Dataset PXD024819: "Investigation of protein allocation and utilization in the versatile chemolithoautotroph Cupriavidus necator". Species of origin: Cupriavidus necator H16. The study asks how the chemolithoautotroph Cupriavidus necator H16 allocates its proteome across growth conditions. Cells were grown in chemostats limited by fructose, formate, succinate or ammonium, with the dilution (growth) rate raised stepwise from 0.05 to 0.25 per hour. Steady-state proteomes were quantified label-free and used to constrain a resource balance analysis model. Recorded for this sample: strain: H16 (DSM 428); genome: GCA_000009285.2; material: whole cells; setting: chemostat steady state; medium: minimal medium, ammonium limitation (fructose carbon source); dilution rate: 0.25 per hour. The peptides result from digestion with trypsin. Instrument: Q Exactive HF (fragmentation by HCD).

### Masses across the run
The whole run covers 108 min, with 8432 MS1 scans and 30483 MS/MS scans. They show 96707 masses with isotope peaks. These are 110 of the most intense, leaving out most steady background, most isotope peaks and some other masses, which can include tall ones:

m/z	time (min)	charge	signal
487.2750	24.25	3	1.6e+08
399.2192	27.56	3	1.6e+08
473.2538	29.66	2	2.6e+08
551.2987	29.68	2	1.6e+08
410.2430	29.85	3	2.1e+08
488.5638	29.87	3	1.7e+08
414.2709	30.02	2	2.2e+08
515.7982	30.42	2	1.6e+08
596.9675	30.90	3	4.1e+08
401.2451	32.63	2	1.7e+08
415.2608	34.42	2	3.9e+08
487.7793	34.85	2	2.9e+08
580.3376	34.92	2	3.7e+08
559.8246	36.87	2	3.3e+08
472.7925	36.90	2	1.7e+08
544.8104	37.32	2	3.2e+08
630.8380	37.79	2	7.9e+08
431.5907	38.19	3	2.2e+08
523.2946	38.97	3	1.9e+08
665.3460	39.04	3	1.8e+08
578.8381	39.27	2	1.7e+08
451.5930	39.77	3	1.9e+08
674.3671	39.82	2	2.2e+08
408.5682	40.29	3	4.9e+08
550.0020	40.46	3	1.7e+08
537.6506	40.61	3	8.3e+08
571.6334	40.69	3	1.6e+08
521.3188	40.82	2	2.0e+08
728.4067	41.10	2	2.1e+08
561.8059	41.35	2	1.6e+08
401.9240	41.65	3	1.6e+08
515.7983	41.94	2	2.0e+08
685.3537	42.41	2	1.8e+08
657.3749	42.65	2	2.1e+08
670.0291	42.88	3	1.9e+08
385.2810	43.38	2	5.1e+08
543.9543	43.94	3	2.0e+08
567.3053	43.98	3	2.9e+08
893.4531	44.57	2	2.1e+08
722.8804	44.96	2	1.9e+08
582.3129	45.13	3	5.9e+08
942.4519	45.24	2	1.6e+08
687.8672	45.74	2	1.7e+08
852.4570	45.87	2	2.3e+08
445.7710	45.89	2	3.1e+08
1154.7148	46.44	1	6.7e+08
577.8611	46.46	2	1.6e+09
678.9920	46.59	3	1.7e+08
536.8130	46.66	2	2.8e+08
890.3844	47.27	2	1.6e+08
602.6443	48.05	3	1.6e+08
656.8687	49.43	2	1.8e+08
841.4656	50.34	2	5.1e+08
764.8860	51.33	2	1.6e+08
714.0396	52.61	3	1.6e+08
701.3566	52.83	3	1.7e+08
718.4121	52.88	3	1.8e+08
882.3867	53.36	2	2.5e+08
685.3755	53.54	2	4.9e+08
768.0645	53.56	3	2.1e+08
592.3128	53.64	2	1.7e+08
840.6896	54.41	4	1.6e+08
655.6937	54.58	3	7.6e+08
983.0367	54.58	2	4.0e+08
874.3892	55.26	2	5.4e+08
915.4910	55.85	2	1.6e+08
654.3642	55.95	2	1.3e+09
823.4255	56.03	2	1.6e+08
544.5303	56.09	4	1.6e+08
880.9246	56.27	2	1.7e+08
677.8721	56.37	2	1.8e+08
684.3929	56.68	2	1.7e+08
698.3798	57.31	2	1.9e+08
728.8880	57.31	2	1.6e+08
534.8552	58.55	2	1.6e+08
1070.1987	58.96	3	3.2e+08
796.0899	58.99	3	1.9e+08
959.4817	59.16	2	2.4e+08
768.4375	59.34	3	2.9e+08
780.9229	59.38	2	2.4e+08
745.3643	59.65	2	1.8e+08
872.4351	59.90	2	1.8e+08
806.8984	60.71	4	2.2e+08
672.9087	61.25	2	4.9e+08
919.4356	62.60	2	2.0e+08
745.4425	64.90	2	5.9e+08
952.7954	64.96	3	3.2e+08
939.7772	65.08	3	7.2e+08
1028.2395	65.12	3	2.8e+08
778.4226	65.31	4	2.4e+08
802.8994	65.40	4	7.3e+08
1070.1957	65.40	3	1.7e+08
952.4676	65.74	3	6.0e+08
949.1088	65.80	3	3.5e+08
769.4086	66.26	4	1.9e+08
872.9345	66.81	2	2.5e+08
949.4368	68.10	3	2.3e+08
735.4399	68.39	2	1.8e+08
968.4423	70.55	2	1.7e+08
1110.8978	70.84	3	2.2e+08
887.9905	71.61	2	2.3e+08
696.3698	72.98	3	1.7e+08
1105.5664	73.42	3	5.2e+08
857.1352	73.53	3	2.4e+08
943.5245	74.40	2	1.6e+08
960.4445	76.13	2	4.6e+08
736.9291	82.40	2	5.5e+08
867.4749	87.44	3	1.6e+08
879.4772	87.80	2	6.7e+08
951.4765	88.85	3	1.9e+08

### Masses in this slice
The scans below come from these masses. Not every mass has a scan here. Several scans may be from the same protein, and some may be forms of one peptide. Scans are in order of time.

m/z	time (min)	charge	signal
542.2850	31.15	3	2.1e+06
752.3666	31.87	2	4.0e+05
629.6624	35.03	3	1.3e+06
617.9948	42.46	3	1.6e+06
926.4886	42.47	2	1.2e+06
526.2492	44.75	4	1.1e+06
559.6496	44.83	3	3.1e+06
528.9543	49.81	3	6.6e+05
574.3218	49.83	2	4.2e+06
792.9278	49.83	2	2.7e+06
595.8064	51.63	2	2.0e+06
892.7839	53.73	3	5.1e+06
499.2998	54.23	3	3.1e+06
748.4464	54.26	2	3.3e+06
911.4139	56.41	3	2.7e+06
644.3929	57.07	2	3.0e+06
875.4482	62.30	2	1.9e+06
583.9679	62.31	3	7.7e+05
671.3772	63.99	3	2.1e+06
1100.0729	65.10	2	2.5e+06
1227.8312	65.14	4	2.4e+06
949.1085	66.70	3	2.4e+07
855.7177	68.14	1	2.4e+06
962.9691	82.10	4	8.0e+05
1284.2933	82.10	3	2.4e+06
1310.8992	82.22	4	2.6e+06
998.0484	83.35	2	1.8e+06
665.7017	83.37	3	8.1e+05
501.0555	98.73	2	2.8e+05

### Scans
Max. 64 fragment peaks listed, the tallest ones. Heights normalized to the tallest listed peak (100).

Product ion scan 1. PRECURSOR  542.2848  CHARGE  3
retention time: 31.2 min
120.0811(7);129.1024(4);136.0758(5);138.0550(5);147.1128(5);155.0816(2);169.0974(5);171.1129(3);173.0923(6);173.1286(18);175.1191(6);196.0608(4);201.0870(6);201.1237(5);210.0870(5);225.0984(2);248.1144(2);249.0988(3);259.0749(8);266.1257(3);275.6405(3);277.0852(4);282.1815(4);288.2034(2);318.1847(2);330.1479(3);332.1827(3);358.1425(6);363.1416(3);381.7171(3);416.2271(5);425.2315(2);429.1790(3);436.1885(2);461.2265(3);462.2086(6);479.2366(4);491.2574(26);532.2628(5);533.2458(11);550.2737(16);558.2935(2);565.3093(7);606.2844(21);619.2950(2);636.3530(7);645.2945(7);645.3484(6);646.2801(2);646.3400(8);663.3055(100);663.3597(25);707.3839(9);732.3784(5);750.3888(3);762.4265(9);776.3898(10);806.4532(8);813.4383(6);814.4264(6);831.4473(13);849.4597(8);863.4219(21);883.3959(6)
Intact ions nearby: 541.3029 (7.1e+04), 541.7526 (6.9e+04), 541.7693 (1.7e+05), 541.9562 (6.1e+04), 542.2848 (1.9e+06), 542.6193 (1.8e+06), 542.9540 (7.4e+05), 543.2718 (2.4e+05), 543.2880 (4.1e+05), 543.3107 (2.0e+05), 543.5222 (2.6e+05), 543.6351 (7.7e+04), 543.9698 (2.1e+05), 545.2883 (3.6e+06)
Interpreted peaks: 175.1191 [y1 +R], 491.2574 [y5], 606.2844 [y6 +N[Deamidated]], 663.3055 [y7 +G], 776.3898 [y8 +I], 863.4219 [y9 +S], 266.1257 [b2 +QH], 479.2366 [b4 +NV], 550.2737 [b5 +A], 275.6405 [b5^2+], 663.3597 [b6 +L], 332.1827 [b6^2+], 762.4265 [b7 +V], 381.7171 [b7^2+], 849.4597 [b8 +S], 425.2315 [b8^2+], 416.2271 [y4-H2O], 645.2945 [y7-H2O], 646.2801 [y7-NH3], 248.1144 [b2-H2O], 249.0988 [b2-NH3], 363.1416 [b3-NH3], 461.2265 [b4-H2O], 462.2086 [b4-NH3], 532.2628 [b5-H2O], 533.2458 [b5-NH3], 645.3484 [b6-H2O], 831.4473 [b8-H2O], 155.0816 [int. TA-H2O], 171.1129 [int. VA], 173.0923 [int. TA], 173.1286 [int. SI-CO], 201.1237 [int. SI]
Call: QHNVALVSIGN[Deamidated]GTASR
Chance of being right: 0.99

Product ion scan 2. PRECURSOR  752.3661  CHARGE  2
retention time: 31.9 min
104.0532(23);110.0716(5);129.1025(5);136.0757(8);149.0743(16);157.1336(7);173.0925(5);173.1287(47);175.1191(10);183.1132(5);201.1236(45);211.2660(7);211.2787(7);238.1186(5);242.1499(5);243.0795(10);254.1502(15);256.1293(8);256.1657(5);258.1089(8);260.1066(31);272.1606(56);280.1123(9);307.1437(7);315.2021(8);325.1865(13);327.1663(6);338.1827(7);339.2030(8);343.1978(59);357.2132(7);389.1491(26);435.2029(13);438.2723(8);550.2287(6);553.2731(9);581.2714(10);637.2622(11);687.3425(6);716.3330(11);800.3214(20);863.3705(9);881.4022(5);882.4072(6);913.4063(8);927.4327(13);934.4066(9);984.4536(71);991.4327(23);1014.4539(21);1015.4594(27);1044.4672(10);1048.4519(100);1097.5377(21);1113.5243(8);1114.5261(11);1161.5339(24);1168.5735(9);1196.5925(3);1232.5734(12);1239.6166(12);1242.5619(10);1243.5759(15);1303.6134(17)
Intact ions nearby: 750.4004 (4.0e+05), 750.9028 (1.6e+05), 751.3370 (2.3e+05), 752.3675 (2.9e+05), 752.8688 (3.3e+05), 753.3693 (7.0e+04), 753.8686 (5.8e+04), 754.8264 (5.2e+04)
Interpreted peaks: 175.1191 [y1 +R], 338.1827 [y2 +Y], 553.2731 [y4 +SQ], 716.3330 [y5 +Y], 863.3705 [y6 +M[Oxidation]], 934.4066 [y7 +A], 991.4327 [y8 +G], 1048.4519 [y9 +G], 1161.5339 [y10 +I], 581.2714 [y10^2+], 1232.5734 [y11 +A], 1303.6134 [y12 +A], 201.1236 [b2 +TV], 272.1606 [b3 +A], 343.1978 [b4 +A], 927.4327 [y8-CH4SO], 984.4536 [y9-CH4SO], 1097.5377 [y10-CH4SO], 1168.5735 [y11-CH4SO], 1239.6166 [y12-CH4SO], 183.1132 [b2-H2O], 254.1502 [b3-H2O], 325.1865 [b4-H2O], 438.2723 [b5-H2O], 173.1287 [a2], 315.2021 [a4], 242.1499 [int. VAA], 256.1657 [int. AAI], 104.0532 [M immonium], 136.0757 [Y immonium]
Call: TVAAIGGAM[Oxidation]YSQYR
Chance of being right: 0.99

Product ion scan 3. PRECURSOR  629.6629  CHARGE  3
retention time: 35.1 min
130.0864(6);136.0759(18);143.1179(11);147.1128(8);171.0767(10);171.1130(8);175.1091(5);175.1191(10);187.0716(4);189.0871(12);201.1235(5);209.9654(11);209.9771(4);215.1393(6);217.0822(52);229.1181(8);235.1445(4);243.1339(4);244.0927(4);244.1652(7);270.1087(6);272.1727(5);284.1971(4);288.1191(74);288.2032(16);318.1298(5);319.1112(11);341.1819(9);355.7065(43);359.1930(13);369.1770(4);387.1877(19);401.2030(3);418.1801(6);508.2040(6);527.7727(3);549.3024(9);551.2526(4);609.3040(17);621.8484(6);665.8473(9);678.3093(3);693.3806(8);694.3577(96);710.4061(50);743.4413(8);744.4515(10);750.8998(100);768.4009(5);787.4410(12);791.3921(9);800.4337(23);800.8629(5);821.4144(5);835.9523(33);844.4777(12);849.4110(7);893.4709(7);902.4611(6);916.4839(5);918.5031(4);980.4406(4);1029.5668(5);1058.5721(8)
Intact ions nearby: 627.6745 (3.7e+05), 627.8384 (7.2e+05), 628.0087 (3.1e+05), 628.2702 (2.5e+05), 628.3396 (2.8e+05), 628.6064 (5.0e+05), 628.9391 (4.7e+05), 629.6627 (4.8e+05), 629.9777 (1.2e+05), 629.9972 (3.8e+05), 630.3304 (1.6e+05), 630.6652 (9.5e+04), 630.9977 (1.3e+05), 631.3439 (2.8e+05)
Interpreted peaks: 175.1191 [y1 +R], 272.1727 [y2 +P], 710.4061 [y6], 355.7065 [y6^2+], 527.7727 [y9^2+ +TQD], 609.3040 [y10^2+ +Y], 665.8473 [y11^2+ +I], 694.3577 [y12^2+ +G], 750.8998 [y13^2+ +L], 800.4337 [y14^2+ +V], 835.9523 [y15^2+ +A], 893.4709 [y16^2+ +D], 217.0822 [b2 +TD], 288.1191 [b3 +A], 387.1877 [b4 +V], 693.3806 [y6-NH3], 270.1087 [b3-H2O], 369.1770 [b4-H2O], 916.4839 [b9-H2O], 189.0871 [a2], 359.1930 [a4], 143.1179 [int. AV-CO], 171.1130 [int. AV], 187.0716 [int. DA], 244.0927 [int. QD], 284.1971 [int. AVL], 508.2040 [int. YTQD], 136.0759 [Y immonium]
Call: TDAVLGIYTQDPQGRPR
Chance of being right: 0.99

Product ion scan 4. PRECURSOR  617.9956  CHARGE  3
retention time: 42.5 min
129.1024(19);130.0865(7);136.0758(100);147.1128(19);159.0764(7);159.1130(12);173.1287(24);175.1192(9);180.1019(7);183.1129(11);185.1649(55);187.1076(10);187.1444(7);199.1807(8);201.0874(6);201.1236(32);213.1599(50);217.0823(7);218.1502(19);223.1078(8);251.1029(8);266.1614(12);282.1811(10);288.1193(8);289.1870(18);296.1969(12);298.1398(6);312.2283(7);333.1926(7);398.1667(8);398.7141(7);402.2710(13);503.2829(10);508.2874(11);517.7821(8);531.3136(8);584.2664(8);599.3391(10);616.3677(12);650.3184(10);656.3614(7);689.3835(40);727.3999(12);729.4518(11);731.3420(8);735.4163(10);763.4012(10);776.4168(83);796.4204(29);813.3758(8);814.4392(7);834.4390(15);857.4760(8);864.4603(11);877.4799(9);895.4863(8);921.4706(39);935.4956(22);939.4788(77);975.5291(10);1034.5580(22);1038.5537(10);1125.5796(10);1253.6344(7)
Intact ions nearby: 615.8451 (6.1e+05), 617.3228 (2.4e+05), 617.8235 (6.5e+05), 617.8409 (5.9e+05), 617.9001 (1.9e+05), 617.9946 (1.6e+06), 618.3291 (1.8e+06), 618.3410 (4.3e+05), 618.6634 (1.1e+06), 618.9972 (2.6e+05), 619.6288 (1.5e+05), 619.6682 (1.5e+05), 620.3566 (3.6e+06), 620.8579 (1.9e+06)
Interpreted peaks: 147.1128 [y1 +K], 218.1502 [y2 +A], 289.1870 [y3 +A], 402.2710 [y4 +L], 531.3136 [y5 +E], 266.1614 [y5^2+], 689.3835 [y7 +AS], 776.4168 [y8 +S], 939.4788 [y9 +Y], 1038.5537 [y10 +V], 1125.5796 [y11 +S], 1253.6344 [y13 +GA], 213.1599 [b2 +IV], 312.2283 [b3 +V], 599.3391 [b6 +SEA], 656.3614 [b7 +G], 727.3999 [b8 +A], 129.1024 [y1-H2O], 130.0865 [y1-NH3], 201.1236 [y2-NH3], 921.4706 [y9-H2O], 796.4204 [b9-H2O], 895.4863 [b10-H2O], 185.1649 [a2], 159.0764 [int. AS], 159.1130 [int. VS-CO], 187.1076 [int. VS], 201.0874 [int. EA], 217.0823 [int. SE], 223.1078 [int. YS-CO], 251.1029 [int. YS], 288.1193 [int. SEA], 136.0758 [Y immonium]
Call: IVVSEAGASVYSASELAAK
Chance of being right: 0.99

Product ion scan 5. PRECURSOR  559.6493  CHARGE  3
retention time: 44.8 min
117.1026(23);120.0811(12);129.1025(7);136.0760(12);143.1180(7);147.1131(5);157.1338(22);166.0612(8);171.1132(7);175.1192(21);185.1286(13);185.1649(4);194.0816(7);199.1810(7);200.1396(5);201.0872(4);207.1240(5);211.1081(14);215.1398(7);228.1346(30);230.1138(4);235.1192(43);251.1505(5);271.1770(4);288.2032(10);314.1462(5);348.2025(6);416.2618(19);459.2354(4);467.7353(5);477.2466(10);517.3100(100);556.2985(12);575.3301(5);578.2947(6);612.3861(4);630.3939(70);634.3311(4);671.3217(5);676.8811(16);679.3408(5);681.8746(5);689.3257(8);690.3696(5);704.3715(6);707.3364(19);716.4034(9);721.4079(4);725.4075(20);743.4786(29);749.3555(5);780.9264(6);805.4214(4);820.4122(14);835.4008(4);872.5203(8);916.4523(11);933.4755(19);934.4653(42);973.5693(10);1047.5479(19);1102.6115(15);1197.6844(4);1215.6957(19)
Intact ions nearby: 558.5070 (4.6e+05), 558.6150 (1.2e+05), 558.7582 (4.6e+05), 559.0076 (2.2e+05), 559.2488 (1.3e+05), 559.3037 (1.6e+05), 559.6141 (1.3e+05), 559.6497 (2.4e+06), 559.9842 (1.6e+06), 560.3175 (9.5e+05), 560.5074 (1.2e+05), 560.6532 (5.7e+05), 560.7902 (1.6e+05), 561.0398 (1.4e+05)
Interpreted peaks: 175.1192 [y1 +R], 288.2032 [y2 +L], 416.2618 [y3 +Q], 517.3100 [y4 +T], 630.3939 [y5 +L], 743.4786 [y6 +L], 872.5203 [y7 +E], 973.5693 [y8 +T], 1102.6115 [y9 +E], 1215.6957 [y10 +L], 676.8811 [y11^2+ +H], 725.4075 [y12^2+ +P], 228.1346 [b2 +VQ], 575.3301 [b5 +PHL], 704.3715 [b6 +E], 805.4214 [b7 +T], 934.4653 [b8 +E], 467.7353 [b8^2+], 1047.5479 [b9 +L], 271.1770 [y2-NH3], 612.3861 [y5-H2O], 1197.6844 [y10-H2O], 716.4034 [y12-H2O^2+], 780.9264 [y13-NH3^2+], 211.1081 [b2-NH3], 916.4523 [b8-H2O], 200.1396 [a2], 207.1240 [int. PH-CO], 215.1398 [int. LT], 230.1138 [int. TQ], 235.1192 [int. PH], 251.1505 [int. HL], 348.2025 [int. PHL], 477.2466 [int. PHLE], 578.2947 [int. PHLET], 707.3364 [int. PHLETE]
Call: VQPHLETELLTQLR
Chance of being right: 0.99

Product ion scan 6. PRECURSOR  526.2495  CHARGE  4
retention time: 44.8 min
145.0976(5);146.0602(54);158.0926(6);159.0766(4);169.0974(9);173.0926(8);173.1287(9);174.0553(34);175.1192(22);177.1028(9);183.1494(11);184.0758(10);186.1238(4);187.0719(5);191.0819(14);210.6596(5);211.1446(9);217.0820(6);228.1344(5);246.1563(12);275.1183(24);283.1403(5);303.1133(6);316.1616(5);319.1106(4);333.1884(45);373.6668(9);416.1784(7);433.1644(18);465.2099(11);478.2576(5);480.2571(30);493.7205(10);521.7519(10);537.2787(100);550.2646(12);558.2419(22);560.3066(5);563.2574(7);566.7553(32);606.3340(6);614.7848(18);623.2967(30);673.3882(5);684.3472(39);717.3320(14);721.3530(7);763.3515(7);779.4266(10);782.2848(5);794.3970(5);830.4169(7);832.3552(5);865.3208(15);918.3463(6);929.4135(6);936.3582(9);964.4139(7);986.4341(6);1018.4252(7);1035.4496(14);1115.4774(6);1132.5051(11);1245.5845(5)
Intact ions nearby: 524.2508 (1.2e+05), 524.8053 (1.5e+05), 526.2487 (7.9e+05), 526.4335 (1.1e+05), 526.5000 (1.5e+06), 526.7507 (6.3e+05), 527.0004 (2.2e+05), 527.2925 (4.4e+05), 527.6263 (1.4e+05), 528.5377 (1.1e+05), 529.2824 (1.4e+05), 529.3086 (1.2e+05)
Interpreted peaks: none
Call: no peptide assigned

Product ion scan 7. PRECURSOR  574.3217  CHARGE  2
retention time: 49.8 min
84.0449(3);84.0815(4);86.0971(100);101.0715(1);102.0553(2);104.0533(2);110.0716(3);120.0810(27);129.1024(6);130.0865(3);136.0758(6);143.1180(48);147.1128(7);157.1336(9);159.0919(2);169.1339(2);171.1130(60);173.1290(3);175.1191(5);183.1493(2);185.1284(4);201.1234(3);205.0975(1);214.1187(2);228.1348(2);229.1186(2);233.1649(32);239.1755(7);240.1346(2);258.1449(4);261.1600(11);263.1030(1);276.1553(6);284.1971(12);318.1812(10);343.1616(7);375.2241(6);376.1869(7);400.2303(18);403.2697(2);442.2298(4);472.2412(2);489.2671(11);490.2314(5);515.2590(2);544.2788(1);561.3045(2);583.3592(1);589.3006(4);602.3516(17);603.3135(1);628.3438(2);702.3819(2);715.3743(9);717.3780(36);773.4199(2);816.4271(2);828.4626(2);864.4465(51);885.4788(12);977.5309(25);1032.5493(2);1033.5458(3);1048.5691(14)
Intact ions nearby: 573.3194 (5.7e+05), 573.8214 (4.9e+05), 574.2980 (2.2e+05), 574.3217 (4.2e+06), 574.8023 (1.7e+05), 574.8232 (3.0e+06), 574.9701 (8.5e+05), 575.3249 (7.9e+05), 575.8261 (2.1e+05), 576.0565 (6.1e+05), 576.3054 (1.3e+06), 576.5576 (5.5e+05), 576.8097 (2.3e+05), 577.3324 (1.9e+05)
Interpreted peaks: 147.1128 [y1 +K], 276.1553 [y2 +E], 375.2241 [y3 +V], 489.2671 [y4 +N], 602.3516 [y5 +L], 717.3780 [y6 +D], 864.4465 [y7 +F], 977.5309 [y8 +L], 1048.5691 [y9 +A], 171.1130 [b2 +VA], 284.1971 [b3 +L], 773.4199 [b7], 129.1024 [y1-H2O], 130.0865 [y1-NH3], 258.1449 [y2-H2O], 472.2412 [y4-NH3], 143.1180 [a2], 157.1336 [int. AL-CO], 185.1284 [int. AL], 201.1234 [int. DL-CO], 214.1187 [int. NV], 228.1348 [int. LN], 229.1186 [int. DL], 233.1649 [int. LF-CO], 261.1600 [int. LF], 263.1030 [int. FD], 343.1616 [int. DLN], 376.1869 [int. LFD], 442.2298 [int. DLNV], 490.2314 [int. FDLN], 84.0449 [E-H2O immonium], 84.0815 [K-NH3 immonium], 86.0971 [L/I immonium], 102.0553 [E immonium], 120.0810 [F immonium]
Call: VALFDLNVEK
Chance of being right: 0.99

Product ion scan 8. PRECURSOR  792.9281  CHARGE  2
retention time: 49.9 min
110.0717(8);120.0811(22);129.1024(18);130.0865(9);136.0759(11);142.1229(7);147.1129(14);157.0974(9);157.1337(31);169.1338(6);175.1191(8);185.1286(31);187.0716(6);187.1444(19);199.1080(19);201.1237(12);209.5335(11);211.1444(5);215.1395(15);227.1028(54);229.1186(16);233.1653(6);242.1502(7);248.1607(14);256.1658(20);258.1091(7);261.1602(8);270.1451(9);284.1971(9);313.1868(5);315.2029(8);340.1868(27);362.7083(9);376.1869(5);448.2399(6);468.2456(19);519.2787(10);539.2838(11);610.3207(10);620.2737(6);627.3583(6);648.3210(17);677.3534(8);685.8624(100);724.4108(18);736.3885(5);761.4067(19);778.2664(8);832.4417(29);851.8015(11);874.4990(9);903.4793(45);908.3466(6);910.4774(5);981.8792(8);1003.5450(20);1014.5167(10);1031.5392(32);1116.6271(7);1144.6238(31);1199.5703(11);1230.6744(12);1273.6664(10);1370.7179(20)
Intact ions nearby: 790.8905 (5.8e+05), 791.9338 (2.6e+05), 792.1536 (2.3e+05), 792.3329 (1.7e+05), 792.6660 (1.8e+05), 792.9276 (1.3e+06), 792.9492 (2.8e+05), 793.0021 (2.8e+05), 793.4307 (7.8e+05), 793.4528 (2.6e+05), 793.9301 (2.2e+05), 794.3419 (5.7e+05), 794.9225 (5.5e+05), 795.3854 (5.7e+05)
Interpreted peaks: 147.1129 [y1 +K], 248.1607 [y2 +T], 448.2399 [y4 +AE], 519.2787 [y5 +A], 648.3210 [y6 +E], 761.4067 [y7 +I], 832.4417 [y8 +A], 903.4793 [y9 +A], 1031.5392 [y10 +Q], 1144.6238 [y11 +L], 1273.6664 [y12 +E], 1370.7179 [y13 +P], 685.8624 [y13^2+], 736.3885 [y14^2+ +T], 215.1395 [b2 +LT], 129.1024 [y1-H2O], 130.0865 [y1-NH3], 1014.5167 [y10-NH3], 677.3534 [y13-NH3^2+], 187.1444 [a2], 284.1971 [a3], 157.1337 [int. AI-CO], 185.1286 [int. AI], 199.1080 [int. TP], 227.1028 [int. PE], 242.1502 [int. LQ], 313.1868 [int. LQA], 340.1868 [int. PEL], 468.2456 [int. PELQ], 539.2838 [int. PELQA], 610.3207 [int. PELQAA]
Call: LTPELQAAIEAAETK
Chance of being right: 0.99
Probable co-eluting peptide: GVVVNIEATVQSIQK, 2+, precursor 792.95. Ions: 157.0974 [b2], 256.1658 [b3], 874.4990 [y8], 1003.5450 [y9], 1116.6271 [y10], 1230.6744 [y11]

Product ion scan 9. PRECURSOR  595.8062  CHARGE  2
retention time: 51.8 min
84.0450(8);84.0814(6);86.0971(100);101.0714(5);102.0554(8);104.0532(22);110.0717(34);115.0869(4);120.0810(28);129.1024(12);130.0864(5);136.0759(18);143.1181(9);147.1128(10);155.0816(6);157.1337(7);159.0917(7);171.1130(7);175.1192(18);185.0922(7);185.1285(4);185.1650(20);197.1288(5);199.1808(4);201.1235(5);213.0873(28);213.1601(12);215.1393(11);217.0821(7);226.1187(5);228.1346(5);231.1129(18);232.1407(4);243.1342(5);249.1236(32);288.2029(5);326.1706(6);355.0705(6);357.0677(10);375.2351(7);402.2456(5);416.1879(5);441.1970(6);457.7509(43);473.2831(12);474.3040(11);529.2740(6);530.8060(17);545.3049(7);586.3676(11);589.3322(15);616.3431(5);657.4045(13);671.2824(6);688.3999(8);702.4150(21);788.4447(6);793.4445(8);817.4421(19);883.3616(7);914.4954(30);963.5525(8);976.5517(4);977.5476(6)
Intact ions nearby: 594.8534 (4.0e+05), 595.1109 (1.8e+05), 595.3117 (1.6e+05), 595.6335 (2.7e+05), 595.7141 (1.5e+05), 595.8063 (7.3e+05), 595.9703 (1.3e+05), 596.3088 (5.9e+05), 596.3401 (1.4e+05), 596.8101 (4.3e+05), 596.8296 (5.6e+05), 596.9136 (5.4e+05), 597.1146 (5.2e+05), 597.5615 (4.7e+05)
Interpreted peaks: 175.1192 [y1 +R], 288.2029 [y2 +L], 375.2351 [y3 +S], 474.3040 [y4 +V], 589.3322 [y5 +D], 702.4150 [y6 +L], 817.4421 [y7 +D], 914.4954 [y8 +P], 457.7509 [y8^2+], 102.0554 [a1], 249.1236 [a2], 185.0922 [int. PD-CO], 201.1235 [int. SL], 213.0873 [int. PD], 326.1706 [int. PDL], 441.1970 [int. PDLD], 84.0450 [E-H2O immonium], 86.0971 [L/I immonium], 120.0810 [F immonium]
Call: EFPDLDVSLR
Chance of being right: 0.99

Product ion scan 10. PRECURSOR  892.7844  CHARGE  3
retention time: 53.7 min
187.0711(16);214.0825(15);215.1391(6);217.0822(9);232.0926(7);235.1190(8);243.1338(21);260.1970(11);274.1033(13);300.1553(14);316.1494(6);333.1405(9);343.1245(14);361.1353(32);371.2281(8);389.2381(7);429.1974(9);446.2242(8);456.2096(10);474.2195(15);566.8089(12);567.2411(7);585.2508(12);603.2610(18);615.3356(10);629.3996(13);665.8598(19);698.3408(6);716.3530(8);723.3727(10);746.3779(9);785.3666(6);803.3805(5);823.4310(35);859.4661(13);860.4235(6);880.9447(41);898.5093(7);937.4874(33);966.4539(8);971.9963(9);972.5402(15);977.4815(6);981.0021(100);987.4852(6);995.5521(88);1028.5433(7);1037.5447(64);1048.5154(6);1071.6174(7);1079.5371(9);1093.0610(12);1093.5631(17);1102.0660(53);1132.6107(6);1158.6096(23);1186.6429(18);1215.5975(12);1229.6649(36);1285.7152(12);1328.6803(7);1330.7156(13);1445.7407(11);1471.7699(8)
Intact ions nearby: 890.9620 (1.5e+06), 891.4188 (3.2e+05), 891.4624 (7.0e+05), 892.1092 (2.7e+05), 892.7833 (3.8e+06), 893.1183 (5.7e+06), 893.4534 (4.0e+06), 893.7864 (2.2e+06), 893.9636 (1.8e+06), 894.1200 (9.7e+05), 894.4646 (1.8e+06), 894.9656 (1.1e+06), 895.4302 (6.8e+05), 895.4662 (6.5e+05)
Interpreted peaks: 629.3996 [y5], 995.5521 [y9], 1132.6107 [y10 +H], 566.8089 [y10^2+], 1229.6649 [y11 +P], 615.3356 [y11^2+], 1330.7156 [y12 +T], 665.8598 [y12^2+], 1445.7407 [y13 +D], 723.3727 [y13^2+], 823.4310 [y15^2+ +SI], 880.9447 [y16^2+ +D], 937.4874 [y17^2+ +L], 981.0021 [y18^2+ +S], 1037.5447 [y19^2+ +L], 1102.0660 [y20^2+ +E], 1158.6096 [y21^2+ +L], 232.0926 [b3 +SSG], 361.1353 [b4 +E], 474.2195 [b5 +L], 603.2610 [b6 +E], 716.3530 [b7 +L], 803.3805 [b8 +S], 971.9963 [y18-H2O^2+], 1028.5433 [y19-H2O^2+], 1093.0610 [y20-H2O^2+], 214.0825 [b3-H2O], 343.1245 [b4-H2O], 456.2096 [b5-H2O], 585.2508 [b6-H2O], 698.3408 [b7-H2O], 785.3666 [b8-H2O], 333.1405 [a4], 446.2242 [a5], 187.0711 [int. GE], 215.1391 [int. EL-CO], 217.0822 [int. DT], 235.1190 [int. PH], 243.1338 [int. EL], 274.1033 [int. SGE], 300.1553 [int. GEL], 316.1494 [int. SLD], 429.1974 [int. GELE], 1093.5631 [y20-H2O^2+ iso1]
Call: SSGELELSLDSIDTPHPGPDEVLIR
Chance of being right: 0.99

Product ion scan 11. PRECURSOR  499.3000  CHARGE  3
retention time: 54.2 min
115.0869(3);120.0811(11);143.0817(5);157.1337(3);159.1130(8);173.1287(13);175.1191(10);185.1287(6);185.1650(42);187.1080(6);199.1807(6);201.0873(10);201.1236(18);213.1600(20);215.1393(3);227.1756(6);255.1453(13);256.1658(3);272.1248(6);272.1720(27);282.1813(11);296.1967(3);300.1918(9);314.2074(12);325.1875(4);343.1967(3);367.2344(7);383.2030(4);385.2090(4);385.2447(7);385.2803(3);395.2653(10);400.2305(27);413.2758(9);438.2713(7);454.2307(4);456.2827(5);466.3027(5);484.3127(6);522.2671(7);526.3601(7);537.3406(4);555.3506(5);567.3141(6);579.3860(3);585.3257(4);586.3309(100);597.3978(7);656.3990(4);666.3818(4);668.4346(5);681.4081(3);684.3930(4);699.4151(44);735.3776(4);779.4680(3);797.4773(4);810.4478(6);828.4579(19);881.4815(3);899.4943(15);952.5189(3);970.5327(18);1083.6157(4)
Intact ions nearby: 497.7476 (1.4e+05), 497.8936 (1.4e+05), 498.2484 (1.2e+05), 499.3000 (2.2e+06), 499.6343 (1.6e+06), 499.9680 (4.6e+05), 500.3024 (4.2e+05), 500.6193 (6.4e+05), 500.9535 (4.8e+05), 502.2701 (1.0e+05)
Interpreted peaks: 175.1191 [y1 +R], 272.1720 [y2 +P], 400.2305 [y3 +Q], 586.3309 [y5 +SV], 699.4151 [y6 +L], 828.4579 [y7 +E], 899.4943 [y8 +A], 970.5327 [y9 +A], 1083.6157 [y10 +I], 213.1600 [b2 +IV], 300.1918 [b3 +S], 413.2758 [b4 +L], 526.3601 [b5 +I], 597.3978 [b6 +A], 668.4346 [b7 +A], 797.4773 [b8 +E], 255.1453 [y2-NH3], 383.2030 [y3-NH3], 681.4081 [y6-H2O], 810.4478 [y7-H2O], 881.4815 [y8-H2O], 952.5189 [y9-H2O], 282.1813 [b3-H2O], 395.2653 [b4-H2O], 579.3860 [b6-H2O], 779.4680 [b8-H2O], 185.1650 [a2], 385.2803 [a4], 115.0869 [int. AA-CO], 143.0817 [int. AA], 157.1337 [int. IA-CO], 159.1130 [int. VS-CO], 173.1287 [int. SL-CO], 185.1287 [int. IA], 187.1080 [int. VS], 199.1807 [int. LI-CO], 201.0873 [int. AE], 201.1236 [int. SL], 227.1756 [int. LI], 256.1658 [int. IAA], 272.1248 [int. AAE], 296.1967 [int. SLI-H2O], 314.2074 [int. SLI], 325.1875 [int. VQP], 385.2090 [int. IAAE], 385.2447 [int. SLIA]
Call: IVSLIAAELSVQPR
Chance of being right: 0.99

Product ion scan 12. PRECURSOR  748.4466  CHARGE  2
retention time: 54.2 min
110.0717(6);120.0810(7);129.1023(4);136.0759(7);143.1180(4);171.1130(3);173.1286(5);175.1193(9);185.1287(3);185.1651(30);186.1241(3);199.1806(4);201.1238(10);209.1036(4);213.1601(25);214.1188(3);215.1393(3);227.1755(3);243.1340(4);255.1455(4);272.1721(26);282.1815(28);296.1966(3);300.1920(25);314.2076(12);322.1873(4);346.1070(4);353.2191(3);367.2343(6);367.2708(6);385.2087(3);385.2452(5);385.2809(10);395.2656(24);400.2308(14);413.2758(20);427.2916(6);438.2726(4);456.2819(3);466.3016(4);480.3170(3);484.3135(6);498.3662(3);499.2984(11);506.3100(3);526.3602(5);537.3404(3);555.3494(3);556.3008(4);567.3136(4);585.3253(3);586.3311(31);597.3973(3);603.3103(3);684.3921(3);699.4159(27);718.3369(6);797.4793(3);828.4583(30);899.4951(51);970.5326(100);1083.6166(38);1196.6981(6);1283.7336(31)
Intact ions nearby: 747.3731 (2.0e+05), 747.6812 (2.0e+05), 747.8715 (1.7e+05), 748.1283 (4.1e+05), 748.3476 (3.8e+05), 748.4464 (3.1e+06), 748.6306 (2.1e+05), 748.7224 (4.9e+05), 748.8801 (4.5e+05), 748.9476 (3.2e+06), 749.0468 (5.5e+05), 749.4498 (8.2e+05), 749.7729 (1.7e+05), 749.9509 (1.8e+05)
The same neutral mass as scan 11, at another charge and at about the same time. Recurring here: scan 11's y2, y3, y5, y6, y7, y8, y9 and y10.
Interpreted peaks: 175.1193 [y1 +R], 272.1721 [y2 +P], 400.2308 [y3 +Q], 499.2984 [y4 +V], 586.3311 [y5 +S], 699.4159 [y6 +L], 828.4583 [y7 +E], 899.4951 [y8 +A], 970.5326 [y9 +A], 1083.6166 [y10 +I], 1196.6981 [y11 +L], 1283.7336 [y12 +S], 213.1601 [b2 +IV], 300.1920 [b3 +S], 413.2758 [b4 +L], 526.3602 [b5 +I], 597.3973 [b6 +A], 797.4793 [b8 +AE], 255.1455 [y2-NH3], 282.1815 [b3-H2O], 395.2656 [b4-H2O], 185.1651 [a2], 385.2809 [a4], 498.3662 [a5], 173.1286 [int. SL-CO], 185.1287 [int. IA], 199.1806 [int. LI-CO], 201.1238 [int. SL], 215.1393 [int. EL-CO], 227.1755 [int. LI], 243.1340 [int. EL], 296.1966 [int. SLI-H2O], 314.2076 [int. SLI], 385.2087 [int. IAAE], 385.2452 [int. SLIA]
Call: IVSLIAAELSVQPR
Chance of being right: 0.99

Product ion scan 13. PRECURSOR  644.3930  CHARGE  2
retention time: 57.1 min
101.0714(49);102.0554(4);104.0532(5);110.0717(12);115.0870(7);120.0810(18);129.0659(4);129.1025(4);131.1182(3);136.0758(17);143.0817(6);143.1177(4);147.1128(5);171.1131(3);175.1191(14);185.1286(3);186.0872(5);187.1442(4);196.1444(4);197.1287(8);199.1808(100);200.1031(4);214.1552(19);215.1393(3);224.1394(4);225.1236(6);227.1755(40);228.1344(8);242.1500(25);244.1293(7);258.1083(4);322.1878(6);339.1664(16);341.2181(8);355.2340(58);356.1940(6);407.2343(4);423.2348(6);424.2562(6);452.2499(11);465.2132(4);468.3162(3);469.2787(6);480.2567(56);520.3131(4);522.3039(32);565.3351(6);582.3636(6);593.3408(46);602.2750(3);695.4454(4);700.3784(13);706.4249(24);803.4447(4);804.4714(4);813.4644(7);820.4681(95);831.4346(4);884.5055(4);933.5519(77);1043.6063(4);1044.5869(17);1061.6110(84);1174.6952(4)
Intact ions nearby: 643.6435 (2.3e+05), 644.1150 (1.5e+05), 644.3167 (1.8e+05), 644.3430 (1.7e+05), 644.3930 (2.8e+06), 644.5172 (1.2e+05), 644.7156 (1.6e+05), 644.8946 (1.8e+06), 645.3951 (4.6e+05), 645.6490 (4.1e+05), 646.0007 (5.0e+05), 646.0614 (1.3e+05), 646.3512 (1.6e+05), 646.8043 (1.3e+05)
Interpreted peaks: 175.1191 [y1 +R], 322.1878 [y2 +F], 423.2348 [y3 +T], 480.2567 [y4 +G], 593.3408 [y5 +I], 706.4249 [y6 +L], 820.4681 [y7 +N], 933.5519 [y8 +I], 1061.6110 [y9 +Q], 1174.6952 [y10 +I], 227.1755 [b2 +II], 355.2340 [b3 +Q], 468.3162 [b4 +I], 582.3636 [b5 +N], 695.4454 [b6 +L], 803.4447 [y7-NH3], 1043.6063 [y9-H2O], 1044.5869 [y9-NH3], 522.3039 [y9-H2O^2+], 565.3351 [b5-NH3], 199.1808 [a2], 143.1177 [int. IG-CO], 171.1131 [int. IG], 214.1552 [int. IQ-CO], 228.1344 [int. IN], 242.1500 [int. IQ], 341.2181 [int. INL], 356.1940 [int. QIN], 469.2787 [int. IQIN], 101.0714 [Q immonium], 120.0810 [F immonium]
Call: IIQINLIGTFR
Chance of being right: 0.99

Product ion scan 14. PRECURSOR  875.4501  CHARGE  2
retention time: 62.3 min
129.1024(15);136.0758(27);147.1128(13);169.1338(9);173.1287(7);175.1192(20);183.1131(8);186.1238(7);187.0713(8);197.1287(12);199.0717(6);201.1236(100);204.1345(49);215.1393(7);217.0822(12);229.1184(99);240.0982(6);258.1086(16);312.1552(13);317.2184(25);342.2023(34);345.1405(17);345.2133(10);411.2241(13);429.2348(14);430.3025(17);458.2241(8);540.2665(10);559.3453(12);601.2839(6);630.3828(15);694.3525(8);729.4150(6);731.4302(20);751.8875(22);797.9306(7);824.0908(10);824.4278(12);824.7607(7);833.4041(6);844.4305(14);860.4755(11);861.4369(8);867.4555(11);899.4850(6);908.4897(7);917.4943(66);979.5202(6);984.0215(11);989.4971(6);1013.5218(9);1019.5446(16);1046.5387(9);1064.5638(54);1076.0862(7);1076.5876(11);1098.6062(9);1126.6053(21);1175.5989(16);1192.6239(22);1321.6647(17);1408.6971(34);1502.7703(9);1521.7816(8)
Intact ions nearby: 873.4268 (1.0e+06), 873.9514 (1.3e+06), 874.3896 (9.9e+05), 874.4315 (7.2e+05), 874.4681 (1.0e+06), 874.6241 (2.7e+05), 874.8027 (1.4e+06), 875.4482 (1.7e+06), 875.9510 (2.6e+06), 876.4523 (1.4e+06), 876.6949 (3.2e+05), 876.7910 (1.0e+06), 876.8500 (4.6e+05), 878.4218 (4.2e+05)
Interpreted peaks: 147.1128 [y1 +K], 204.1345 [y2 +G], 317.2184 [y3 +L], 430.3025 [y4 +L], 559.3453 [y5 +E], 630.3828 [y6 +A], 731.4302 [y7 +T], 860.4755 [y8 +E], 917.4943 [y9 +G], 1064.5638 [y10 +F], 1192.6239 [y11 +Q], 1321.6647 [y12 +E], 1408.6971 [y13 +S], 1521.7816 [y14 +L], 229.1184 [b2 +DI], 342.2023 [b3 +L], 429.2348 [b4 +S], 833.4041 [b7 +EQF], 129.1024 [y1-H2O], 186.1238 [y2-H2O], 899.4850 [y9-H2O], 1175.5989 [y11-NH3], 411.2241 [b4-H2O], 540.2665 [b5-H2O], 201.1236 [a2], 187.0713 [int. GE], 199.0717 [int. SE-H2O], 217.0822 [int. SE], 240.0982 [int. EQ-H2O], 258.1086 [int. EQ], 345.1405 [int. SEQ], 458.2241 [int. LSEQ]
Call: DILSEQFGETAELLGK
Chance of being right: 0.99

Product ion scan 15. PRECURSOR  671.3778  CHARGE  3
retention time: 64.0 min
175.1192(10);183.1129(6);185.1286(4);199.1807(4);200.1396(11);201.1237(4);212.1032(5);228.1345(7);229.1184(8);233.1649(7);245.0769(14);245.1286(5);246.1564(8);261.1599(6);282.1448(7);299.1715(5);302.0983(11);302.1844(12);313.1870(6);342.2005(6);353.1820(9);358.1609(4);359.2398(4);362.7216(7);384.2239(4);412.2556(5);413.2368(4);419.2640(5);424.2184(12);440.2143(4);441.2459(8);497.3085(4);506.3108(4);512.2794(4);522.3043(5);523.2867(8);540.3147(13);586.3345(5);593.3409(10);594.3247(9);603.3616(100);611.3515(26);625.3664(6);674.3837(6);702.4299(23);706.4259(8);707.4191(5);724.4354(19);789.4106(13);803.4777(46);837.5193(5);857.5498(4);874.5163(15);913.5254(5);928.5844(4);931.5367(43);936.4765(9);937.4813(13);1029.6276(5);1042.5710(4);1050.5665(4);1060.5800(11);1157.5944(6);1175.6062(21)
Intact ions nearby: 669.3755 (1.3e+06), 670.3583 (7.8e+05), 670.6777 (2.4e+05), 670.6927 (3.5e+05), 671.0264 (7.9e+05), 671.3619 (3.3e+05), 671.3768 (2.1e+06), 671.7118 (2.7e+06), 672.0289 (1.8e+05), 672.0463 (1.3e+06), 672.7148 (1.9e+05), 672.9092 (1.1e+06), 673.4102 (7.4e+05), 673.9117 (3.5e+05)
Interpreted peaks: 175.1192 [y1 +R], 246.1564 [y2 +A], 359.2398 [y3 +I], 506.3108 [y4 +F], 603.3616 [y5 +P], 302.1844 [y5^2+], 702.4299 [y6 +V], 803.4777 [y7 +T], 874.5163 [y8 +A], 931.5367 [y9 +G], 1060.5800 [y10 +E], 1175.6062 [y11 +D], 228.1345 [b2 +QV], 299.1715 [b3 +A], 441.2459 [b5 +AA], 540.3147 [b6 +V], 611.3515 [b7 +A], 724.4354 [b8 +L], 837.5193 [b9 +L], 586.3345 [y5-NH3], 913.5254 [y9-H2O], 1042.5710 [y10-H2O], 1157.5944 [y11-H2O], 282.1448 [b3-NH3], 353.1820 [b4-NH3], 424.2184 [b5-NH3], 522.3043 [b6-H2O], 523.2867 [b6-NH3], 593.3409 [b7-H2O], 594.3247 [b7-NH3], 706.4259 [b8-H2O], 200.1396 [a2], 183.1129 [int. TV-H2O], 185.1286 [int. AL], 201.1237 [int. TV], 229.1184 [int. LD], 233.1649 [int. FI-CO], 245.0769 [int. DE], 245.1286 [int. PF], 261.1599 [int. FI], 302.0983 [int. DEG], 313.1870 [int. VAAA], 342.2005 [int. LLD], 358.1609 [int. LDE], 413.2368 [int. ALLD]
Call: QVAAAVALLDEGATVPFIAR
Chance of being right: 0.99

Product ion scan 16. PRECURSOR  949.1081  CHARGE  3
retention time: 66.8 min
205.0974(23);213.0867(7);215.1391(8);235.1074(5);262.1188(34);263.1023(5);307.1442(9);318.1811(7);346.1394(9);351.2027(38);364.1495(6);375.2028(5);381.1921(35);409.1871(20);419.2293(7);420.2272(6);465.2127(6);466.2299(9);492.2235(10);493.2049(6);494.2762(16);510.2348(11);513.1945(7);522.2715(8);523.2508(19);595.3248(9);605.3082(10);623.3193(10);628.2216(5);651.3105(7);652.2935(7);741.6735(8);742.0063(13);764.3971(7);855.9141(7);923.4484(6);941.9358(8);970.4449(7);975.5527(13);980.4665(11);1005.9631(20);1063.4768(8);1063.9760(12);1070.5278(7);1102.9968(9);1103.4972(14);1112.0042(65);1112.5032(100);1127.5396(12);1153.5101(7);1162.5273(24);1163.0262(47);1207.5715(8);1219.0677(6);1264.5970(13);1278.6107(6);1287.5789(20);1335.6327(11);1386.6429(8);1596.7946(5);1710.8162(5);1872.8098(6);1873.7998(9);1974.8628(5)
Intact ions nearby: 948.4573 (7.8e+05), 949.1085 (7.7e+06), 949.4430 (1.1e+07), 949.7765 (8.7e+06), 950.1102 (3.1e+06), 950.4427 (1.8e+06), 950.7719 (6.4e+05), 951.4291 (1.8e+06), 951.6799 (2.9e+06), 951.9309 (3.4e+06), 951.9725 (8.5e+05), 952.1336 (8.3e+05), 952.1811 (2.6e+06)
Interpreted peaks: 351.2027 [y3 +GFK], 466.2299 [y4 +N[Deamidated]], 523.2508 [y5 +G], 651.3105 [y6 +Q], 764.3971 [y7 +I], 980.4665 [y9 +SE], 1127.5396 [y10 +F], 1264.5970 [y11 +H], 1335.6327 [y12 +A], 1710.8162 [y15 +DLF], 855.9141 [y15^2+], 941.9358 [y17^2+ +GN[Deamidated]], 970.4449 [y18^2+ +G], 1005.9631 [y19^2+ +A], 1063.4768 [y20^2+ +D], 1112.0042 [y21^2+ +P], 1162.5273 [y22^2+ +T], 1219.0677 [y23^2+ +I], 205.0974 [b2 +GF], 262.1188 [b3 +G], 409.1871 [b4 +F], 522.2715 [b5 +I], 623.3193 [b6 +T], 1102.9968 [y21-H2O^2+], 1103.4972 [y21-NH3^2+], 605.3082 [b6-H2O], 381.1921 [a4], 494.2762 [a5], 595.3248 [a6], 213.0867 [int. PD], 215.1391 [int. IT], 235.1074 [int. FS], 318.1811 [int. GFI], 346.1394 [int. FSE-H2O], 364.1495 [int. FSE], 419.2293 [int. GFIT], 513.1945 [int. PDAGGN[Deamidated]], 1063.9760 [y20^2+ iso1], 1112.5032 [y21^2+ iso1], 1163.0262 [y22^2+ iso1]
Call: GFGFITPDAGGN[Deamidated]DLFAHFSEIQGN[Deamidated]GFK
Chance of being right: 0.95

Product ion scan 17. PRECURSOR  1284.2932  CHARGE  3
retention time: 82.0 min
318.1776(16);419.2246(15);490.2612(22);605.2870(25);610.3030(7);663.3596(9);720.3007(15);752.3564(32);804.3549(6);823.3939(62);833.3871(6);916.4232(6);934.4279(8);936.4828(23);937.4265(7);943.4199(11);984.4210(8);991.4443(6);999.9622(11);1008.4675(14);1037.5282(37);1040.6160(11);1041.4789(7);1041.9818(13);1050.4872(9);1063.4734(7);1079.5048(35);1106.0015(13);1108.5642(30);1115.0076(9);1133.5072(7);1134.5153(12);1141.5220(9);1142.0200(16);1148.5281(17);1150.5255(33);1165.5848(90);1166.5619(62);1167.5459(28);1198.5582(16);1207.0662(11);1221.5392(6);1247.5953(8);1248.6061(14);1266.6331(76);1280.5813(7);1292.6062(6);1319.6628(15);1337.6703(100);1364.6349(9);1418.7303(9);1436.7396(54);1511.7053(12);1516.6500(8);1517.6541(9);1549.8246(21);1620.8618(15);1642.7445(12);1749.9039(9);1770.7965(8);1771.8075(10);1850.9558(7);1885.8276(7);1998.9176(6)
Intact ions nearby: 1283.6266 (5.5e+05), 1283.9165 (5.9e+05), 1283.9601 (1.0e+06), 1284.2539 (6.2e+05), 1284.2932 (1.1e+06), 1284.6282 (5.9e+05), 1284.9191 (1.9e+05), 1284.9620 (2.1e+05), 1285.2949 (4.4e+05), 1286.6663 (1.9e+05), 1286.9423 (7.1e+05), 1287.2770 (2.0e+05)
Interpreted peaks: 318.1776 [y4], 419.2246 [y5 +T], 490.2612 [y6 +A], 605.2870 [y7 +D], 752.3564 [y8 +F], 936.4828 [y10 +IA], 1037.5282 [y11 +T], 1108.5642 [y12 +A], 1165.5848 [y13 +G], 1266.6331 [y14 +T], 1337.6703 [y15 +A], 1436.7396 [y16 +V], 1549.8246 [y17 +L], 1620.8618 [y18 +A], 1749.9039 [y19 +E], 1850.9558 [y20 +T], 663.3596 [b7], 823.3939 [b8 +C[Carbamidomethyl]], 937.4265 [b9 +N], 1008.4675 [b10 +A], 1079.5048 [b11 +A], 1364.6349 [b14 +SPT], 1511.7053 [b15 +F], 1642.7445 [b16 +M], 1770.7965 [b17 +Q], 1885.8276 [b18 +D], 943.4199 [b18^2+], 1998.9176 [b19 +L], 999.9622 [b19^2+], 1050.4872 [b20^2+ +T], 1115.0076 [b21^2+ +E], 1150.5255 [b22^2+ +A], 1207.0662 [b23^2+ +L], 1319.6628 [y15-H2O], 1418.7303 [y16-H2O], 991.4443 [b10-NH3], 1148.5281 [b12-H2O], 1041.4789 [b20-H2O^2+], 1041.9818 [b20-NH3^2+], 1106.0015 [b21-H2O^2+], 1141.5220 [b22-H2O^2+], 1142.0200 [b22-NH3^2+], 1198.5582 [b23-NH3^2+], 1247.5953 [b24-H2O^2+], 720.3007 [int. PTFMQD], 1771.8075 [b17 iso1]
Call: AQGAVHVC[Carbamidomethyl]NAASPTFMQDLTEALVATGATIAFDATGGGK isolated at M+2
Chance of being right: 0.99

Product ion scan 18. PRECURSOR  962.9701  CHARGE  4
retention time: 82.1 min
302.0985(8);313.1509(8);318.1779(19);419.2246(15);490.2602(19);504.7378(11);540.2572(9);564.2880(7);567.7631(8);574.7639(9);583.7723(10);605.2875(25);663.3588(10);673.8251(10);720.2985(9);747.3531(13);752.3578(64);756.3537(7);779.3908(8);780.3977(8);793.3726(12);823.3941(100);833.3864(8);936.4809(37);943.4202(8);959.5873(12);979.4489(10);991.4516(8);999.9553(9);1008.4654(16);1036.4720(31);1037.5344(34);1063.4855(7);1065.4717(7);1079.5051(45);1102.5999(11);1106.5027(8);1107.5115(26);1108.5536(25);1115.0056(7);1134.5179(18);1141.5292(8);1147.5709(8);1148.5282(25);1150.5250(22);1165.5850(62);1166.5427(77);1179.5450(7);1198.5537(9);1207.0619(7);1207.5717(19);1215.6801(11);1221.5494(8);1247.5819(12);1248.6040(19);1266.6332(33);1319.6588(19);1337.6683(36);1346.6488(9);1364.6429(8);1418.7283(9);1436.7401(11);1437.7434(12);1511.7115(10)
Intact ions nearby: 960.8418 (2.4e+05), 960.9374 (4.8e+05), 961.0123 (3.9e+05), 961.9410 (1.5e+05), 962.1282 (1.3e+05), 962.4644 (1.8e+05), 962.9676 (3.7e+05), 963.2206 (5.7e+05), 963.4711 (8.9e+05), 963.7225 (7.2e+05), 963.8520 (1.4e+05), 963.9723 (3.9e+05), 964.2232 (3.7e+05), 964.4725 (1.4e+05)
Interpreted peaks: 318.1779 [y4], 419.2246 [y5 +T], 490.2602 [y6 +A], 605.2875 [y7 +D], 752.3578 [y8 +F], 936.4809 [y10 +IA], 1037.5344 [y11 +T], 1108.5536 [y12 +A], 1165.5850 [y13 +G], 1266.6332 [y14 +T], 1337.6683 [y15 +A], 1436.7401 [y16 +V], 564.2880 [b6], 663.3588 [b7 +V], 823.3941 [b8 +C[Carbamidomethyl]], 1008.4654 [b10 +NA], 504.7378 [b10^2+], 1079.5051 [b11 +A], 540.2572 [b11^2+], 1166.5427 [b12 +S], 583.7723 [b12^2+], 1364.6429 [b14 +PT], 1511.7115 [b15 +F], 756.3537 [b15^2+], 943.4202 [b18^2+ +MQD], 999.9553 [b19^2+ +L], 1115.0056 [b21^2+ +TE], 1150.5250 [b22^2+ +A], 1207.0619 [b23^2+ +L], 1147.5709 [y13-H2O], 1319.6588 [y15-H2O], 1418.7283 [y16-H2O], 991.4516 [b10-NH3], 1148.5282 [b12-H2O], 574.7639 [b12-H2O^2+], 673.8251 [b14-H2O^2+], 747.3531 [b15-H2O^2+], 1106.5027 [b21-NH3^2+], 1198.5537 [b23-NH3^2+], 1247.5819 [b24-H2O^2+], 720.2985 [int. PTFMQD], 1437.7434 [y16 iso1]
Call: AQGAVHVC[Carbamidomethyl]NAASPTFMQDLTEALVATGATIAFDATGGGK
Chance of being right: 0.99

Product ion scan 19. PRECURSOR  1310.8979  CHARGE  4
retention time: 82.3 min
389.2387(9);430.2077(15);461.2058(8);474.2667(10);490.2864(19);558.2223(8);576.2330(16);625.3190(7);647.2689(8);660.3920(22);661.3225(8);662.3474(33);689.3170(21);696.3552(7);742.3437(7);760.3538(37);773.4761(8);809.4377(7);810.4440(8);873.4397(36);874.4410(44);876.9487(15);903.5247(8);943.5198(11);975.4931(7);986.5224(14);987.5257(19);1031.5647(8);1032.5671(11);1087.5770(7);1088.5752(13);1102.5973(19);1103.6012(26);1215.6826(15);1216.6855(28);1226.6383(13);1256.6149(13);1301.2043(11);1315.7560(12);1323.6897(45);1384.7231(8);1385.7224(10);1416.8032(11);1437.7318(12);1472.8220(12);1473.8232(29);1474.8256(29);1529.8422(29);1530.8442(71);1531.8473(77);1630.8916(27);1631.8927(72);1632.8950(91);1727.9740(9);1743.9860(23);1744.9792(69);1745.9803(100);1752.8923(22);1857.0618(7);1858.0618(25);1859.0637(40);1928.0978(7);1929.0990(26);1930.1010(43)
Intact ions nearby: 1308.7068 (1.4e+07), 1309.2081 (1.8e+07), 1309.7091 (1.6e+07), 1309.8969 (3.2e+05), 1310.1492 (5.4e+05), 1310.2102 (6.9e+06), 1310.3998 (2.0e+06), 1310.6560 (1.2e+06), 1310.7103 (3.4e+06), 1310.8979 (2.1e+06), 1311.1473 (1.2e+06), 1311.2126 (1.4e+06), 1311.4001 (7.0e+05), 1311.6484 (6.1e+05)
Interpreted peaks: none
Call: unassigned

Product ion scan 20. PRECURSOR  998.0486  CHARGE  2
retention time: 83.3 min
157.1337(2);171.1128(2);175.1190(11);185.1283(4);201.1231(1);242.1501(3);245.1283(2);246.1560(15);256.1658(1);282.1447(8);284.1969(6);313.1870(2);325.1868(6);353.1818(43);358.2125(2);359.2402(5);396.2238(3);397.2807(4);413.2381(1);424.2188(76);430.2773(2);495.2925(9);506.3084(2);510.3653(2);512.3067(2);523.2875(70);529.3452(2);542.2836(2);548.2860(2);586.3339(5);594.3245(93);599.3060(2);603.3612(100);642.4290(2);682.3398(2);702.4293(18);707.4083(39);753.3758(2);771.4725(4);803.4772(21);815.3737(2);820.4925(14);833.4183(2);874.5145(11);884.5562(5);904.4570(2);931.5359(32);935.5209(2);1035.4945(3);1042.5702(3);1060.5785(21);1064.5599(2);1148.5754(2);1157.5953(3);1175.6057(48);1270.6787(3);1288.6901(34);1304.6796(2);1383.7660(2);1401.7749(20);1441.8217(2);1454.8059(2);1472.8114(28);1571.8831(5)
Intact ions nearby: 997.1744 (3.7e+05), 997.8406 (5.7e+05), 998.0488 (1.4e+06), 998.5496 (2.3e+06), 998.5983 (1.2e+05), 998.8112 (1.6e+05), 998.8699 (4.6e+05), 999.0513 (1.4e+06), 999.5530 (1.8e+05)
Against scan 15, this peptide measures about 17.03 Da lighter. The peaks in common include that scan's y4, y5, y6, y7, y8, y9, y10 and y11. Shifted by that mass: that scan's b3 to 282.1447, b5 to 424.2188, b6 to 523.2875, b7 to 594.3245, b8 to 707.4083.
Interpreted peaks: 175.1190 [y1 +R], 246.1560 [y2 +A], 359.2402 [y3 +I], 506.3084 [y4 +F], 603.3612 [y5 +P], 702.4293 [y6 +V], 803.4772 [y7 +T], 874.5145 [y8 +A], 931.5359 [y9 +G], 1060.5785 [y10 +E], 1175.6057 [y11 +D], 1288.6901 [y12 +L], 1401.7749 [y13 +L], 1472.8114 [y14 +A], 1571.8831 [y15 +V], 282.1447 [b3 +[Gln->pyro-Glu]-QVA], 353.1818 [b4 +A], 424.2188 [b5 +A], 523.2875 [b6 +V], 594.3245 [b7 +A], 707.4083 [b8 +L], 820.4925 [b9 +L], 935.5209 [b10 +D], 1064.5599 [b11 +E], 586.3339 [y5-NH3], 1042.5702 [y10-H2O], 1157.5953 [y11-H2O], 1270.6787 [y12-H2O], 1383.7660 [y13-H2O], 1454.8059 [y14-H2O], 325.1868 [a4], 396.2238 [a5], 495.2925 [a6], 157.1337 [int. AL-CO], 171.1128 [int. VA], 185.1283 [int. AL], 201.1231 [int. TV], 242.1501 [int. VAA], 245.1283 [int. PF], 284.1969 [int. VAL], 313.1870 [int. VAAA], 358.2125 [int. PFI], 397.2807 [int. VALL], 413.2381 [int. ALLD]
Call: [Gln->pyro-Glu]-QVAAAVALLDEGATVPFIAR
Chance of being right: 0.99

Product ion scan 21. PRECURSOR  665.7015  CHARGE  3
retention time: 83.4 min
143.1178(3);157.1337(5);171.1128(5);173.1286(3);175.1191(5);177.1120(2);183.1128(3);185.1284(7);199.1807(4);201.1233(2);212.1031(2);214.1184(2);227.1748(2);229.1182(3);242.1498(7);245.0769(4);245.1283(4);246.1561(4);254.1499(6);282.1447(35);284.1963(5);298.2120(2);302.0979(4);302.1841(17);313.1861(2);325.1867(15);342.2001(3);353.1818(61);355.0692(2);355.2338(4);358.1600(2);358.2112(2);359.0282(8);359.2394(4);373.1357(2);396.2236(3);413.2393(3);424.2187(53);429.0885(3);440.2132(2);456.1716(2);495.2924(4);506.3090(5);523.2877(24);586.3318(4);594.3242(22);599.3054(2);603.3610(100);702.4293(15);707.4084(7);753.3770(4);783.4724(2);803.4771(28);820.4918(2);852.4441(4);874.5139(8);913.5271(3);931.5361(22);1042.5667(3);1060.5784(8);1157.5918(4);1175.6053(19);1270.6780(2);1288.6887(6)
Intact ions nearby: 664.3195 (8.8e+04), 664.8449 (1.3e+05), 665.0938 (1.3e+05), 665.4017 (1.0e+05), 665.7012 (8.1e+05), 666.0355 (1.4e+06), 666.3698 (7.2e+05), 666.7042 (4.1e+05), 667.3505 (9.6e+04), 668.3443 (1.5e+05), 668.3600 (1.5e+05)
Same neutral mass as scan 20, in a different charge state and at about the same time. The peaks in common include scan 20's y5, y6, y7, y8, y9, y10, y11 and y12.
Interpreted peaks: 175.1191 [y1 +R], 246.1561 [y2 +A], 359.2394 [y3 +I], 506.3090 [y4 +F], 603.3610 [y5 +P], 302.1841 [y5^2+], 702.4293 [y6 +V], 803.4771 [y7 +T], 874.5139 [y8 +A], 931.5361 [y9 +G], 1060.5784 [y10 +E], 1175.6053 [y11 +D], 1288.6887 [y12 +L], 282.1447 [b3 +[Gln->pyro-Glu]-QVA], 353.1818 [b4 +A], 424.2187 [b5 +A], 523.2877 [b6 +V], 594.3242 [b7 +A], 707.4084 [b8 +L], 820.4918 [b9 +L], 586.3318 [y5-NH3], 913.5271 [y9-H2O], 1042.5667 [y10-H2O], 1157.5918 [y11-H2O], 1270.6780 [y12-H2O], 183.1128 [a2], 254.1499 [a3], 325.1867 [a4], 396.2236 [a5], 495.2924 [a6], 143.1178 [int. VA-CO], 157.1337 [int. AL-CO], 171.1128 [int. VA], 173.1286 [int. TV-CO], 185.1284 [int. AL], 199.1807 [int. LL-CO], 201.1233 [int. TV], 214.1184 [int. AAA], 227.1748 [int. LL], 229.1182 [int. LD], 242.1498 [int. VAA], 245.0769 [int. DE], 245.1283 [int. PF], 284.1963 [int. VAL], 298.2120 [int. ALL], 302.0979 [int. DEG], 313.1861 [int. VAAA], 342.2001 [int. LLD], 355.2338 [int. AVAL], 358.1600 [int. LDE], 358.2112 [int. PFI], 373.1357 [int. DEGA], 413.2393 [int. ALLD]
Call: [Gln->pyro-Glu]-QVAAAVALLDEGATVPFIAR
Chance of being right: 0.99

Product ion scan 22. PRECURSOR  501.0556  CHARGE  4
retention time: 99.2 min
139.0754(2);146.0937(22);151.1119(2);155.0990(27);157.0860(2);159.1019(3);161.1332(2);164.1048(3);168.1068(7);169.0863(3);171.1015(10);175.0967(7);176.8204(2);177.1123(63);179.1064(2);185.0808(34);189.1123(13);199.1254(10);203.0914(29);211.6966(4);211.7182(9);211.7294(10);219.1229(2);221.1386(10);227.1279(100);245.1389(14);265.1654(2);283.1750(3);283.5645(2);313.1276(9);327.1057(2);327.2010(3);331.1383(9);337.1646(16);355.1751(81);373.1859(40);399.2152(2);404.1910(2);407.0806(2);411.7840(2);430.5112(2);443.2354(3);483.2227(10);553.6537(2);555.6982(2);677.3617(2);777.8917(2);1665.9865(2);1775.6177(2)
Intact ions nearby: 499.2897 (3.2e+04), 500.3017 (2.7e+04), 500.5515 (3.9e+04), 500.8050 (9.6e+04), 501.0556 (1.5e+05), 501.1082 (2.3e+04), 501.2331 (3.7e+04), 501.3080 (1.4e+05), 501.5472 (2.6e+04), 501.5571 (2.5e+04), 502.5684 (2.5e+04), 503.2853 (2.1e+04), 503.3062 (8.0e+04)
Interpreted peaks: none
Call: no reliable match

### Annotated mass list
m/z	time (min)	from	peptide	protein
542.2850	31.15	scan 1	QHNVALVSIGN[Deamidated]GTASR	tex
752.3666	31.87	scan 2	TVAAIGGAM[Oxidation]YSQYR	NADH oxidase (Q0K4E2)
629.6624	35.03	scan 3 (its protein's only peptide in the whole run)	TDAVLGIYTQDPQGRPR	Uncharacterized protein (Q0K407) (rests on one peptide)
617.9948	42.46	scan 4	IVVSEAGASVYSASELAAK	tex
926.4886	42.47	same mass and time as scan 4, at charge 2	IVVSEAGASVYSASELAAK	tex
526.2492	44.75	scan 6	unknown	-
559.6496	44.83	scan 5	VQPHLETELLTQLR	tex
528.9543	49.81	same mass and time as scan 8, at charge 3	LTPELQAAIEAAETK	tex
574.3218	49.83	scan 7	VALFDLNVEK	SDR family NAD(P)-dependent oxidoreductase (Q0K3B4)
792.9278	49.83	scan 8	LTPELQAAIEAAETK	tex
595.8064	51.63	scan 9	EFPDLDVSLR	tex
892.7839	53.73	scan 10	SSGELELSLDSIDTPHPGPDEVLIR	NADH oxidase (Q0K4E2)
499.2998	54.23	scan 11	IVSLIAAELSVQPR	tex
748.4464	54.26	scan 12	IVSLIAAELSVQPR	tex
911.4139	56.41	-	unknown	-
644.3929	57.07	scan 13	IIQINLIGTFR	SDR family NAD(P)-dependent oxidoreductase (Q0K3B4)
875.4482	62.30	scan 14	DILSEQFGETAELLGK	tex
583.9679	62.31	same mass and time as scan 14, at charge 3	DILSEQFGETAELLGK	tex
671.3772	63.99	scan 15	QVAAAVALLDEGATVPFIAR	tex
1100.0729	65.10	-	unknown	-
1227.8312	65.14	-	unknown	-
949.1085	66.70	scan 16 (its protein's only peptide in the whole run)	GFGFITPDAGGN[Deamidated]DLFAHFSEIQGN[Deamidated]GFK	Cold shock-like protein CspA (Q0JZW3) (rests on one peptide)
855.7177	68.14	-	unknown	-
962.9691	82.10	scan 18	AQGAVHVC[Carbamidomethyl]NAASPTFMQDLTEALVATGATIAFDATGGGK	NADH oxidase (Q0K4E2)
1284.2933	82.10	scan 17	AQGAVHVC[Carbamidomethyl]NAASPTFMQDLTEALVATGATIAFDATGGGK isolated at M+2	NADH oxidase (Q0K4E2)
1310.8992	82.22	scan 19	unknown	-
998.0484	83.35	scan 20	[Gln->pyro-Glu]-QVAAAVALLDEGATVPFIAR	tex
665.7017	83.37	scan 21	[Gln->pyro-Glu]-QVAAAVALLDEGATVPFIAR	tex
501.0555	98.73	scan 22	unknown	-

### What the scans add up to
- Scans 1, 4, 5, 8, 9, 11, 12, 14, 15, 20 and 21: 8 peptides of Transcriptional accessory protein (tex, Q0KBQ7). These scans cover residues 12-45, 89-103, 174-189, 297-310, 389-404 and 425-453 of its 784 residues.
- Scans 2, 10, 17 and 18: 3 peptides of NADH oxidase (H16_B0332, Q0K4E2). These scans cover residues 13-37, 117-130 and 213-251 of its 378 residues.
- Scans 7 and 13: 2 peptides of SDR family NAD(P)-dependent oxidoreductase (H16_B0713, Q0K3B4). These scans cover residues 33-42 and 116-126 of its 260 residues.